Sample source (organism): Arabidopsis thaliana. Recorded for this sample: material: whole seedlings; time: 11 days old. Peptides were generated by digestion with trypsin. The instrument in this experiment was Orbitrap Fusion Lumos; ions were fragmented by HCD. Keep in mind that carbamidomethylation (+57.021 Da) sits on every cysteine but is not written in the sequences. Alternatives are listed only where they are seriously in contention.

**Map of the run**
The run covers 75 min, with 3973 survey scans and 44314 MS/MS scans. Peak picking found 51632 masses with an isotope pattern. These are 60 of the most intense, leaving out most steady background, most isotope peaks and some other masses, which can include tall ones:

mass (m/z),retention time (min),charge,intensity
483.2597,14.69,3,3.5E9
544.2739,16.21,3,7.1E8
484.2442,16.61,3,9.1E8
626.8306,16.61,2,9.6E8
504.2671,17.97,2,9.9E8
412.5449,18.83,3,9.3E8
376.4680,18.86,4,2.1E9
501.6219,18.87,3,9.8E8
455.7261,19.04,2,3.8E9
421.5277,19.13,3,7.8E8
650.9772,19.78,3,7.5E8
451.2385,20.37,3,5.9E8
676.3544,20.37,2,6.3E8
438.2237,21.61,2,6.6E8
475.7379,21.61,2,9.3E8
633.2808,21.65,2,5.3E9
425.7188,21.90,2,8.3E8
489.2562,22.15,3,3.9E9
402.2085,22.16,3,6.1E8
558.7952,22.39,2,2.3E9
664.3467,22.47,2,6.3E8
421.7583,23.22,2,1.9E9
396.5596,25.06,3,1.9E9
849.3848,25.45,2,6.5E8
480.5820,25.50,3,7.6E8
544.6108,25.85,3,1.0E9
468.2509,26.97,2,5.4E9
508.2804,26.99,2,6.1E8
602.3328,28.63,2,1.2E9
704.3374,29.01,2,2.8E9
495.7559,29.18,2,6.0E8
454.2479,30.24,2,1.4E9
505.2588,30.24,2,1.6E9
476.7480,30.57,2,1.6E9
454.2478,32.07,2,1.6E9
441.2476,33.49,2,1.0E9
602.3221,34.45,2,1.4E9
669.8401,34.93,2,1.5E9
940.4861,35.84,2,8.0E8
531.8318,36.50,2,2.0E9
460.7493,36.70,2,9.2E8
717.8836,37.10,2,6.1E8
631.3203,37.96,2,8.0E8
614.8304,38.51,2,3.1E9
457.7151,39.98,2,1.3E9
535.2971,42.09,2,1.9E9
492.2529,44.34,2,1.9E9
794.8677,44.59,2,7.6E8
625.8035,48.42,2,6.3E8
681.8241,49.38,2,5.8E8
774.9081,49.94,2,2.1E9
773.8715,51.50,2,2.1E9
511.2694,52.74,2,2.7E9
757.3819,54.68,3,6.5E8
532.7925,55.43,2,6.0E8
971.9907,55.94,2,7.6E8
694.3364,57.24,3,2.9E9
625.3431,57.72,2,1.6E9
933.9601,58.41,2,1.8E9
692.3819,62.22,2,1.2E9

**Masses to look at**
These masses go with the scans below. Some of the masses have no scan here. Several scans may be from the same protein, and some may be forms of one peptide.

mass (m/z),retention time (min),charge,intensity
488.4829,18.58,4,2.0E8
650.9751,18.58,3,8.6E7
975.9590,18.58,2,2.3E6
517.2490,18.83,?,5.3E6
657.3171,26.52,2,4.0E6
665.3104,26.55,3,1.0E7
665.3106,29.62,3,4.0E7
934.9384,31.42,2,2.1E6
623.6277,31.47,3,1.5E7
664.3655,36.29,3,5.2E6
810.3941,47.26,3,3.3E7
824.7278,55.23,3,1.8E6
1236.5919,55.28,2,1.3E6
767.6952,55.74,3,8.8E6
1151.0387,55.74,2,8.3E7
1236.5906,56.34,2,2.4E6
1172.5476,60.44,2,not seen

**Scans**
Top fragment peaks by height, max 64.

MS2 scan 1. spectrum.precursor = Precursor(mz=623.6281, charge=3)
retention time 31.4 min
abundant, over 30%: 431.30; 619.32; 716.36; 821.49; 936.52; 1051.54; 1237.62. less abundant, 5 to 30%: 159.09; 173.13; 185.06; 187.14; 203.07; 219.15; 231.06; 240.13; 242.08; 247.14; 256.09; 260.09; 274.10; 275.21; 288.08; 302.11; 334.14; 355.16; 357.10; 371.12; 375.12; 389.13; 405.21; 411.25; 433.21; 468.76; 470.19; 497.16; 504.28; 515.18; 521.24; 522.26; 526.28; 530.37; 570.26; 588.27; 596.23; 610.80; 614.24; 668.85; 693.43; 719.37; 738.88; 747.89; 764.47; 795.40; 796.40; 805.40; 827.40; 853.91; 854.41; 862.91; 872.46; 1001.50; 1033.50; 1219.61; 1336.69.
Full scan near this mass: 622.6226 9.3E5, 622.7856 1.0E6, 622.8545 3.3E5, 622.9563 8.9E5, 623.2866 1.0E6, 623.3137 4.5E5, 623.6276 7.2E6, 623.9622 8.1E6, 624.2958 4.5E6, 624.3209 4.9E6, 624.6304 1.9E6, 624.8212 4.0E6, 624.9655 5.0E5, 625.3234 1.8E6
Top hit: GSDDGTVWDDGAYVGVKK (prob. 99%)
Source protein: PYK10-binding protein 1 (PBP1, O04314)
Peak assignments:
275.21 → y2
431.30 → y4
530.37 → y5
693.43 → y6
764.47 → y7
821.49 → y8
411.25 → y8(2+)
936.52 → y9
468.76 → y9(2+)
1051.54 → y10
526.28 → y10(2+)
1237.62 → y11
619.32 → y11(2+)
1336.69 → y12
668.85 → y12(2+)
719.37 → y13(2+)
747.89 → y14(2+)
805.40 → y15(2+)
862.91 → y16(2+)
260.09 → b3
375.12 → b4
1219.61 → y11-H2O
610.80 → y11-NH3(2+)
738.88 → y14-H2O(2+)
796.40 → y15-H2O(2+)
853.91 → y16-H2O(2+)
242.08 → b3-H2O
357.10 → b4-H2O
515.18 → b6-H2O
614.24 → b7-H2O
185.06 → int. SD-H2O
203.07 → int. SD
231.06 → int. DD
256.09 → int. DGT-H2O
274.10 → int. DGT
288.08 → int. DDG
302.11 → int. WD
389.13 → int. DDGT
159.09 → immonium W
854.41 → y16-H2O(2+) isotope

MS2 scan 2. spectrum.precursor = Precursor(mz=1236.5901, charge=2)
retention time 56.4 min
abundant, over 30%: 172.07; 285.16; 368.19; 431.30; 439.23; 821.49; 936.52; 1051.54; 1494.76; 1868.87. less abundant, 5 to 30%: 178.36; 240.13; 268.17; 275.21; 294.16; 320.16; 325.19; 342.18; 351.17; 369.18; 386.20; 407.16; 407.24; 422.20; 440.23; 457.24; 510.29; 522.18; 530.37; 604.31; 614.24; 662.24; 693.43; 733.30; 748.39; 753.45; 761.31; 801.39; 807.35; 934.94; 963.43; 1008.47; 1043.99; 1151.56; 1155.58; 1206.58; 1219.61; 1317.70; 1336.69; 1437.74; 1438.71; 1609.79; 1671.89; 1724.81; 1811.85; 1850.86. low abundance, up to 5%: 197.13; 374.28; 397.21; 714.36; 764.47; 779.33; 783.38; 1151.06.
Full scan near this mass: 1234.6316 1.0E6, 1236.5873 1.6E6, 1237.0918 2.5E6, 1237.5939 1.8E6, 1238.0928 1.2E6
Compared with scan 1, this peptide measures about 603.30 Da heavier. Shared peaks include that scan's y4, y5, y6, y7, y8, y9, y10 and y12.
Top hit: [Carbamyl]-QLTAFGSDDGTVWDDGAYVGVKK (prob. 90%)
Source protein: PYK10-binding protein 1 (PBP1, O04314)
Peak assignments:
275.21 → y2
374.28 → y3
431.30 → y4
530.37 → y5
693.43 → y6
764.47 → y7
821.49 → y8
936.52 → y9
1051.54 → y10
1336.69 → y12
1437.74 → y13
1494.76 → y14
1609.79 → y15
1724.81 → y16
1811.85 → y17
1868.87 → y18
934.94 → y18(2+)
1008.47 → y19(2+)
1043.99 → y20(2+)
1151.06 → y22(2+)
172.07 → b1
285.16 → b2
386.20 → b3
457.24 → b4
604.31 → b5
1219.61 → y11-H2O
1850.86 → y18-H2O
368.19 → b3-H2O
439.23 → b4-H2O
320.16 → int. TAF
407.16 → int. FGSD
1151.56 → y22(2+) isotope

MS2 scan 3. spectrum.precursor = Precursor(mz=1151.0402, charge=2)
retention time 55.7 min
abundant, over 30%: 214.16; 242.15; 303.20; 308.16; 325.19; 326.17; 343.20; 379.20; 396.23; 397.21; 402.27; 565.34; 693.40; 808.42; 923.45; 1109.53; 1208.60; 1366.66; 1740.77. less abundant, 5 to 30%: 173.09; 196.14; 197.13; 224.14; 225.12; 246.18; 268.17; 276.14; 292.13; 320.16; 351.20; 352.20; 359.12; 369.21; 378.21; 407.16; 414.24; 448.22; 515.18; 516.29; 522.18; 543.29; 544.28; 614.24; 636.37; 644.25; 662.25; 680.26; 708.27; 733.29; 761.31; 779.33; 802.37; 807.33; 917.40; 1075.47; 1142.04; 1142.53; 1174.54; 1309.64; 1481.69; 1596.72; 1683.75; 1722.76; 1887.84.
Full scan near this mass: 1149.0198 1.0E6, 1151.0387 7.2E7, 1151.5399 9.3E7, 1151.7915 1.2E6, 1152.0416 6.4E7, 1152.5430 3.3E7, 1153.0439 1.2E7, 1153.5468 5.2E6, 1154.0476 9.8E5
Top hit: QLTAFGSDDGTVWDDGAYVGVK (prob. 99%)
Source protein: PYK10-binding protein 1 (PBP1, O04314)
Peak assignments:
246.18 → y2
303.20 → y3
402.27 → y4
565.34 → y5
636.37 → y6
693.40 → y7
808.42 → y8
923.45 → y9
1109.53 → y10
1208.60 → y11
1309.64 → y12
1366.66 → y13
1481.69 → y14
1596.72 → y15
1683.75 → y16
1740.77 → y17
1887.84 → y18
242.15 → b2
343.20 → b3
414.24 → b4
1722.76 → y17-H2O
224.14 → b2-H2O
225.12 → b2-NH3
325.19 → b3-H2O
326.17 → b3-NH3
396.23 → b4-H2O
397.21 → b4-NH3
543.29 → b5-H2O
544.28 → b5-NH3
917.40 → b9-H2O
1075.47 → b11-H2O
1174.54 → b12-H2O
214.16 → a2
1142.04 → precursor-H2O(2+)
1142.53 → precursor-NH3(2+)
173.09 → int. TA
276.14 → int. AFG
292.13 → int. FGS
320.16 → int. TAF
359.12 → int. DDGA
407.16 → int. FGSD

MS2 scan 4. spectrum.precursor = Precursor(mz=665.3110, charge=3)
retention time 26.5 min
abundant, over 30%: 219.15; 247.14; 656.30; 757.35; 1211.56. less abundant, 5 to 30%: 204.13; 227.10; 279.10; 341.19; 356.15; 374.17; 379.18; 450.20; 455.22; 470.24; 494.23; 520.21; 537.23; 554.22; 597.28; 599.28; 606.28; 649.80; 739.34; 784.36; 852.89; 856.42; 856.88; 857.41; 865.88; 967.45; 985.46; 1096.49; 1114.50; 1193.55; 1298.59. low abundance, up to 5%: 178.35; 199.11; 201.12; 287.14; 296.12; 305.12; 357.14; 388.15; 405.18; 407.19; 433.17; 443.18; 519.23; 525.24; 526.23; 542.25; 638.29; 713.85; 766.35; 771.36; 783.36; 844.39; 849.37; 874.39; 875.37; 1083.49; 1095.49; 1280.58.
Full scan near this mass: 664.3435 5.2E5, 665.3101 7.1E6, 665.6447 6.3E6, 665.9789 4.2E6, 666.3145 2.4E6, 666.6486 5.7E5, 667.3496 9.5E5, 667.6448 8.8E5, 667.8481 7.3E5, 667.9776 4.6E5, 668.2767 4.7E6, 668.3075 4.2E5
Top hit: [Carbamyl]-FVYDKSPEEVTGEEHGK (prob. 75%); alternatively FVYDK[Carbamyl]SPEEVTGEEHGK (prob. 10%)
Localization is not certain.
Source protein: PYK10-binding protein 1 (PBP1, O04314) (or a close relative)
Peak assignments (top candidate):
204.13 → y2
341.19 → y3
470.24 → y4
599.28 → y5
656.30 → y6
757.35 → y7
379.18 → y7(2+)
856.42 → y8
985.46 → y9
1114.50 → y10
1211.56 → y11
606.28 → y11(2+)
1298.59 → y12
649.80 → y12(2+)
713.85 → y13(2+)
771.36 → y14(2+)
852.89 → y15(2+)
783.36 → b6
638.29 → y6-H2O
739.34 → y7-H2O
967.45 → y9-H2O
1096.49 → y10-H2O
1193.55 → y11-H2O
597.28 → y11-H2O(2+)
1280.58 → y12-H2O
766.35 → b6-NH3
199.11 → int. PE-CO
201.12 → int. VT
227.10 → int. PE
279.10 → int. YD
356.15 → int. PEE
407.19 → int. YDK
443.18 → int. SPEE
455.22 → int. PEEV
494.23 → int. YDKS

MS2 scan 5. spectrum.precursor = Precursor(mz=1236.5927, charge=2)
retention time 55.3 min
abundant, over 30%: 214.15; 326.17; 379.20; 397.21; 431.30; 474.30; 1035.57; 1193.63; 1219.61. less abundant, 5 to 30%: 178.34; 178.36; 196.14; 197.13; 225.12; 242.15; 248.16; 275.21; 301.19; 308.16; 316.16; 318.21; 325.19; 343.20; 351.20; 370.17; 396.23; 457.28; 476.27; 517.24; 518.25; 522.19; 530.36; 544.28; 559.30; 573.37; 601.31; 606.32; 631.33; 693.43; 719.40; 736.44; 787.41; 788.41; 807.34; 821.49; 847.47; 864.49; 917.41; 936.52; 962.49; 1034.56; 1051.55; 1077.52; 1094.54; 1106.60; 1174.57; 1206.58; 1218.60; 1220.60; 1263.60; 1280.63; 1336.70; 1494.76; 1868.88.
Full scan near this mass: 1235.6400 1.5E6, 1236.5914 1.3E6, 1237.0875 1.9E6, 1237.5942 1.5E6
Top hit: none found

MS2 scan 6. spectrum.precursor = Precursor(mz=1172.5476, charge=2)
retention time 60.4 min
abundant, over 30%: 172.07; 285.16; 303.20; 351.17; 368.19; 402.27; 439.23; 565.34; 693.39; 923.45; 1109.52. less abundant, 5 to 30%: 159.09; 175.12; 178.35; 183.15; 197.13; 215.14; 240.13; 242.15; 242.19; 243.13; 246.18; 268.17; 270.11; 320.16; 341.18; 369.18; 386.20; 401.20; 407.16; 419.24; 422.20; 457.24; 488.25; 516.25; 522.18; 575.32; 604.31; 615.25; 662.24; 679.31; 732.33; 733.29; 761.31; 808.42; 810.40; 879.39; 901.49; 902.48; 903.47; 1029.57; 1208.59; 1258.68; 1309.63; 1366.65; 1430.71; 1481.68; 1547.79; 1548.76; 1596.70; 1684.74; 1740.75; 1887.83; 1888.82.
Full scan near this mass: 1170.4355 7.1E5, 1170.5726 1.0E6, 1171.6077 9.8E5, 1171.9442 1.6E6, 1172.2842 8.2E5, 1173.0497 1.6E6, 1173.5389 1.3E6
Relative to scan 3, this peptide measures about 43.01 Da heavier. The peaks in common include scan 3's y10, y11, y12, y13, y14, y15, y17 and y18. Moved by the same mass: scan 3's b3 to 386.20, b4 to 457.24.
Top hit: [Carbamyl]-QLTAFGSDDGTVWDDGAYVGVK (prob. 90%)
Source protein: PYK10-binding protein 1 (PBP1, O04314)
Peak assignments:
246.18 → y2
303.20 → y3
402.27 → y4
565.34 → y5
693.39 → y7
808.42 → y8
923.45 → y9
1109.52 → y10
1208.59 → y11
1309.63 → y12
1366.65 → y13
1481.68 → y14
1596.70 → y15
1740.75 → y17
1887.83 → y18
172.07 → b1
285.16 → b2
386.20 → b3
457.24 → b4
604.31 → b5
368.19 → b3-H2O
369.18 → b3-NH3
439.23 → b4-H2O
197.13 → int. LT-H2O
215.14 → int. LT
320.16 → int. TAF
407.16 → int. FGSD
159.09 → immonium W
1888.82 → y18 isotope

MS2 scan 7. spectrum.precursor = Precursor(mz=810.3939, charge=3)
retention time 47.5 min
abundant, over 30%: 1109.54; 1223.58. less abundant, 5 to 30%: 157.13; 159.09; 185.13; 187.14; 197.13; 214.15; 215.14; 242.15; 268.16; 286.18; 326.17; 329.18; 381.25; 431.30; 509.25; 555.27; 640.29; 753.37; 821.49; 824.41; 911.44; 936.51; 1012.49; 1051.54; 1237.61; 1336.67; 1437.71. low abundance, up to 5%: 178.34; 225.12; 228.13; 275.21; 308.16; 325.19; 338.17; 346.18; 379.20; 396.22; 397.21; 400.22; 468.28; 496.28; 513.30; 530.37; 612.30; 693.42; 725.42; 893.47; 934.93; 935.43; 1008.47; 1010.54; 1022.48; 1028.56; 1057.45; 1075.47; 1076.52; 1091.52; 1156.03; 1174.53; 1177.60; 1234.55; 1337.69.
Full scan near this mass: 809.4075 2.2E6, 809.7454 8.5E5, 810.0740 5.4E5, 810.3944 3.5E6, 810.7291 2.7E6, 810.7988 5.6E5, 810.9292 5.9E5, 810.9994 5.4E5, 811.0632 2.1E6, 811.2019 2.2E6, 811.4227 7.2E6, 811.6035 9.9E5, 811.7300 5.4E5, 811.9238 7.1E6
Relative to scan 2, this peptide measures about 43.01 Da lighter. Recurring here: scan 2's y4, y5, y6, y8, y9, y10, y18(2+) and y19(2+). Moved by the same mass: that scan's b2 to 242.15.
Top hit: QLTAFGSDDGTVWDDGAYVGVKK (prob. 99%)
Source protein: PYK10-binding protein 1 (PBP1, O04314)
Peak assignments:
275.21 → y2
431.30 → y4
530.37 → y5
693.42 → y6
821.49 → y8
936.51 → y9
1051.54 → y10
1237.61 → y11
934.93 → y18(2+)
1008.47 → y19(2+)
242.15 → b2
225.12 → b2-NH3
325.19 → b3-H2O
326.17 → b3-NH3
396.22 → b4-H2O
397.21 → b4-NH3
1075.47 → b11-H2O
1174.53 → b12-H2O
214.15 → a2
268.16 → int. LTA-H2O
286.18 → int. LTA
159.09 → immonium W
935.43 → y18(2+) isotope

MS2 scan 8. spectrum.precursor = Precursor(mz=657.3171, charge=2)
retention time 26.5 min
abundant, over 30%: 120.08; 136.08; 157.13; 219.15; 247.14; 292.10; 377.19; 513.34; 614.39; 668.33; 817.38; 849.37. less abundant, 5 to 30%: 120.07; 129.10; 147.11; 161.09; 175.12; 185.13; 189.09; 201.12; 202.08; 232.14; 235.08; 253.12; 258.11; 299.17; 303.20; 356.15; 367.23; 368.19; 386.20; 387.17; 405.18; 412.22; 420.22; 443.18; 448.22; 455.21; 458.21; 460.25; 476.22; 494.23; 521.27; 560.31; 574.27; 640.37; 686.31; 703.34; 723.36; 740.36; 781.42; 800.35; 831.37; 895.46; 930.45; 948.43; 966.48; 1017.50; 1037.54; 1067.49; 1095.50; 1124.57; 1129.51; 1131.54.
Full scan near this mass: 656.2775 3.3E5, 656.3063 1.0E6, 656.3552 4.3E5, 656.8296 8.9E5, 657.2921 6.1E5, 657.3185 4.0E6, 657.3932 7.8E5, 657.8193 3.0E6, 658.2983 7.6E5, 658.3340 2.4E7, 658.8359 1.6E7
Top hit: FVYDKSPEEVT (prob. 50%); alternatively another sequence or form (prob. 50%)
Source protein: PYK10-binding protein 1 (PBP1, O04314) (or a close relative), if the peptide is right
Peak assignments:
120.07 → y1
574.27 → y5
1067.49 → y9
247.14 → b2
740.36 → b6
1095.50 → b9
201.12 → y2-H2O
219.15 → a2
356.15 → int. PEE
443.18 → int. SPEE
455.21 → int. PEEV
494.23 → int. YDKS
120.08 → immonium F
136.08 → immonium Y

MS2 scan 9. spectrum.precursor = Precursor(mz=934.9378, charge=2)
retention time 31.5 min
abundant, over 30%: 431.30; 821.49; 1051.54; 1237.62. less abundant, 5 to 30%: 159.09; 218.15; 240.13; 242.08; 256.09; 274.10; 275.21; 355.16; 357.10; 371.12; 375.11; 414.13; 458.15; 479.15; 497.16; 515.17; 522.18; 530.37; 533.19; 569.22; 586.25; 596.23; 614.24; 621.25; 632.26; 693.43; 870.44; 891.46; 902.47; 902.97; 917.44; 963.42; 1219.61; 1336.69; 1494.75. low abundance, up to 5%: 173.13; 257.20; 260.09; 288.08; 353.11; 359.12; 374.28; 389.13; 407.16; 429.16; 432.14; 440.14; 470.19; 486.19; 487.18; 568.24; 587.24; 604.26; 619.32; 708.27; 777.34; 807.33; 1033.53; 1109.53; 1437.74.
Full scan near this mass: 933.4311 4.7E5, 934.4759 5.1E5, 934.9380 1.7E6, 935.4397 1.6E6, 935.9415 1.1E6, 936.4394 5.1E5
Same neutral mass as scan 1, in a different charge state and at about the same time. Shared peaks include that scan's y4, y5, y6, y8, y10, y11, y11(2+) and y12.
Top hit: GSDDGTVWDDGAYVGVKK (prob. 99%)
Source protein: PYK10-binding protein 1 (PBP1, O04314)
Peak assignments:
275.21 → y2
374.28 → y3
431.30 → y4
530.37 → y5
693.43 → y6
821.49 → y8
1051.54 → y10
1237.62 → y11
619.32 → y11(2+)
1336.69 → y12
1437.74 → y13
1494.75 → y14
260.09 → b3
375.11 → b4
432.14 → b5
533.19 → b6
632.26 → b7
257.20 → y2-H2O
1033.53 → y10-H2O
1219.61 → y11-H2O
242.08 → b3-H2O
357.10 → b4-H2O
414.13 → b5-H2O
515.17 → b6-H2O
614.24 → b7-H2O
604.26 → a7
256.09 → int. DGT-H2O
274.10 → int. DGT
288.08 → int. DDG
359.12 → int. DDGA
389.13 → int. DDGT
407.16 → int. DGAY
159.09 → immonium W

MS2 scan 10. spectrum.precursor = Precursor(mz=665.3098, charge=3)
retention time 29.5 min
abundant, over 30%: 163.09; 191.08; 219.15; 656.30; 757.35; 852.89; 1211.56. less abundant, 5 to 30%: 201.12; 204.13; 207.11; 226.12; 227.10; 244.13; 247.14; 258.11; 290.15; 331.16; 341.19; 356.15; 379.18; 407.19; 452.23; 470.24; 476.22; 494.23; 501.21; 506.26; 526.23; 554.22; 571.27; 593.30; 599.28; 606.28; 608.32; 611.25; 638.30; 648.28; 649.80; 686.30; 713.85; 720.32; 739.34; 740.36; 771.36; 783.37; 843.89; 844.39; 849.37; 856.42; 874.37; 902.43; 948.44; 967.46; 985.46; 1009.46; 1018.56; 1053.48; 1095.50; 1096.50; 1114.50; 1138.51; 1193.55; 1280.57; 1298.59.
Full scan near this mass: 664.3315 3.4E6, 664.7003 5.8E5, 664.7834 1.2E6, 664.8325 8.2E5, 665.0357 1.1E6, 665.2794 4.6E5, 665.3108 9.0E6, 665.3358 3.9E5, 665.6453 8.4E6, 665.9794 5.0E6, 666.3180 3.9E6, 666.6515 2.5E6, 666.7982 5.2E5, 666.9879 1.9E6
Top hit: [Carbamyl]-FVYDKSPEEVTGEEHGK (prob. 90%)
Source protein: PYK10-binding protein 1 (PBP1, O04314) (or a close relative)
Peak assignments:
204.13 → y2
341.19 → y3
470.24 → y4
599.28 → y5
656.30 → y6
757.35 → y7
379.18 → y7(2+)
856.42 → y8
985.46 → y9
1114.50 → y10
1211.56 → y11
606.28 → y11(2+)
1298.59 → y12
649.80 → y12(2+)
713.85 → y13(2+)
771.36 → y14(2+)
852.89 → y15(2+)
902.43 → y16(2+)
191.08 → b1
290.15 → b2
783.37 → b6
1009.46 → b8
1138.51 → b9
452.23 → y4-H2O
638.30 → y6-H2O
739.34 → y7-H2O
967.46 → y9-H2O
1096.50 → y10-H2O
1193.55 → y11-H2O
1280.57 → y12-H2O
843.89 → y15-H2O(2+)
163.09 → a1
201.12 → int. VT
227.10 → int. PE
244.13 → int. DK
331.16 → int. DKS
356.15 → int. PEE
407.19 → int. YDK
494.23 → int. YDKS
506.26 → int. VYDK
844.39 → y15-H2O(2+) isotope

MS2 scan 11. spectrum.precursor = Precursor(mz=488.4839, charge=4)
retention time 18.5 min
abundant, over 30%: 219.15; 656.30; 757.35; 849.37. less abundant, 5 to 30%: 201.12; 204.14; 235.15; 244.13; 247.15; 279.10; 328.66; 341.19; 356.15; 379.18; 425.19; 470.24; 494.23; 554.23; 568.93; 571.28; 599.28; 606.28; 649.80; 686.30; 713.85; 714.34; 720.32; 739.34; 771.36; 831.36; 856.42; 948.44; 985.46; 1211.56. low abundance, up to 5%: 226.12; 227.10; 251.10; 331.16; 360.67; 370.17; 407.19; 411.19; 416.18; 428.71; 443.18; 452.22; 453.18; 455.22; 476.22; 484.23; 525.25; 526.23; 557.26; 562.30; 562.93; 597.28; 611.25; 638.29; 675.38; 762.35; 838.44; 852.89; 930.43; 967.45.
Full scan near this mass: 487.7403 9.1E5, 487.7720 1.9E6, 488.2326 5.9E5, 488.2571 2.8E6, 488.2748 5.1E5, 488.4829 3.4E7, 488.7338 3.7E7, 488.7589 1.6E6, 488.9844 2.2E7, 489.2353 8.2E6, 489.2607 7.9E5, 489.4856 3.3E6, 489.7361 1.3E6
Relative to scan 10, this peptide measures about 43.00 Da lighter. Recurring here: that scan's y8, y9, y11, y11(2+), y12(2+), y13(2+), y14(2+) and y15(2+). Shifted by that mass: that scan's b2 to 247.15.
Top hit: FVYDKSPEEVTGEEHGK (prob. 99%)
Source protein: PYK10-binding protein 1 (PBP1, O04314) (or a close relative)
Peak assignments:
204.14 → y2
341.19 → y3
470.24 → y4
599.28 → y5
656.30 → y6
328.66 → y6(2+)
757.35 → y7
379.18 → y7(2+)
856.42 → y8
428.71 → y8(2+)
985.46 → y9
1211.56 → y11
606.28 → y11(2+)
649.80 → y12(2+)
713.85 → y13(2+)
771.36 → y14(2+)
852.89 → y15(2+)
568.93 → y15(3+)
247.15 → b2
452.22 → y4-H2O
638.29 → y6-H2O
739.34 → y7-H2O
370.17 → y7-H2O(2+)
967.45 → y9-H2O
597.28 → y11-H2O(2+)
762.35 → y14-H2O(2+)
219.15 → a2
484.23 → precursor-NH3(4+)
201.12 → int. VT
227.10 → int. PE
244.13 → int. DK
251.10 → int. YD-CO
279.10 → int. YD
331.16 → int. DKS
356.15 → int. PEE
407.19 → int. YDK
443.18 → int. SPEE
453.18 → int. GEEH
455.22 → int. PEEV
494.23 → int. YDKS

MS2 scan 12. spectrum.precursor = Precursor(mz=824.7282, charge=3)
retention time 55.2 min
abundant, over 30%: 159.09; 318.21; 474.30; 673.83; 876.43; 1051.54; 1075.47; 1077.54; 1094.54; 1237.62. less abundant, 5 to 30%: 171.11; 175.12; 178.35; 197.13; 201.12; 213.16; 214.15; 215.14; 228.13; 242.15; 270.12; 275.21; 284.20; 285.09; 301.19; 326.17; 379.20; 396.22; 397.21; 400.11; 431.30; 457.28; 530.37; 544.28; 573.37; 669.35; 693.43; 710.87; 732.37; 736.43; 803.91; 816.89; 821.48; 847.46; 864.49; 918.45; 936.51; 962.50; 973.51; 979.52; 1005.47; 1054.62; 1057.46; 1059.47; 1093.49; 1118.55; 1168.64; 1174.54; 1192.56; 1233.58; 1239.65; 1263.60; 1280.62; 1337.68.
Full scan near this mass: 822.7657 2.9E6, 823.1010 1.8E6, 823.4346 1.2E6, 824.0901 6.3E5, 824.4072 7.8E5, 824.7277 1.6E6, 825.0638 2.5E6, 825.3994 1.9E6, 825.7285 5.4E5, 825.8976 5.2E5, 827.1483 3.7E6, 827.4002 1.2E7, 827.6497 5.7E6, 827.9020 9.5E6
Top hit: QLTAFGSDDGTVWDDGAYVGVK[Carbamyl]K (prob. 35%); alternatively another sequence or form (prob. 65%)
Source protein: PYK10-binding protein 1 (PBP1, O04314), if the peptide is right
Peak assignments:
318.21 → y2
474.30 → y4
573.37 → y5
736.43 → y6
864.49 → y8
979.52 → y9
1094.54 → y10
1280.62 → y11
242.15 → b2
1093.49 → b11
1192.56 → b12
301.19 → y2-NH3
457.28 → y4-NH3
847.46 → y8-NH3
962.50 → y9-NH3
1077.54 → y10-NH3
1263.60 → y11-NH3
732.37 → y13-NH3(2+)
326.17 → b3-NH3
396.22 → b4-H2O
397.21 → b4-NH3
544.28 → b5-NH3
1075.47 → b11-H2O
1174.54 → b12-H2O
214.15 → a2
197.13 → int. LT-H2O
201.12 → int. TV
215.14 → int. LT
159.09 → immonium W

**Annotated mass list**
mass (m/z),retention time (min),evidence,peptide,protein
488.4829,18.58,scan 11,FVYDKSPEEVTGEEHGK,PBP1 (or a close relative)
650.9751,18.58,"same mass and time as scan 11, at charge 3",FVYDKSPEEVTGEEHGK,PBP1 (or a close relative)
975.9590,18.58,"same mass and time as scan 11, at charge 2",FVYDKSPEEVTGEEHGK,PBP1 (or a close relative)
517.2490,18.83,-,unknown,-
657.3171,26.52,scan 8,FVYDKSPEEVT (only a guess),"PBP1 (or a close relative), if the peptide is right"
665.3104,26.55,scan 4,[Carbamyl]-FVYDKSPEEVTGEEHGK (site uncertain),PBP1 (or a close relative)
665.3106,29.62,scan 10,[Carbamyl]-FVYDKSPEEVTGEEHGK,PBP1 (or a close relative)
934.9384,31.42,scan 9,GSDDGTVWDDGAYVGVKK,PBP1
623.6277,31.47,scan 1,GSDDGTVWDDGAYVGVKK,PBP1
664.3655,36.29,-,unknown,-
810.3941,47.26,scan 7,QLTAFGSDDGTVWDDGAYVGVKK,PBP1
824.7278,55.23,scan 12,QLTAFGSDDGTVWDDGAYVGVK[Carbamyl]K (only a guess),"PBP1, if the peptide is right"
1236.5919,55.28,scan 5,unknown,-
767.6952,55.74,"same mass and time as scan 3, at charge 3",QLTAFGSDDGTVWDDGAYVGVK,PBP1
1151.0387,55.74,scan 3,QLTAFGSDDGTVWDDGAYVGVK,PBP1
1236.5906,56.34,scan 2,[Carbamyl]-QLTAFGSDDGTVWDDGAYVGVKK,PBP1
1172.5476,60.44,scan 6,[Carbamyl]-QLTAFGSDDGTVWDDGAYVGVK,PBP1

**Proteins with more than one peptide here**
- Scans 1, 2, 3, 4, 6, 7, 9, 10 and 11: 4 peptides of PYK10-binding protein 1 (PBP1, O04314). These scans cover residues 154-176 and 191-207 of its 298 residues. 1 of the peptides could also come from a close relative. Scans 8 and 12 may belong here too.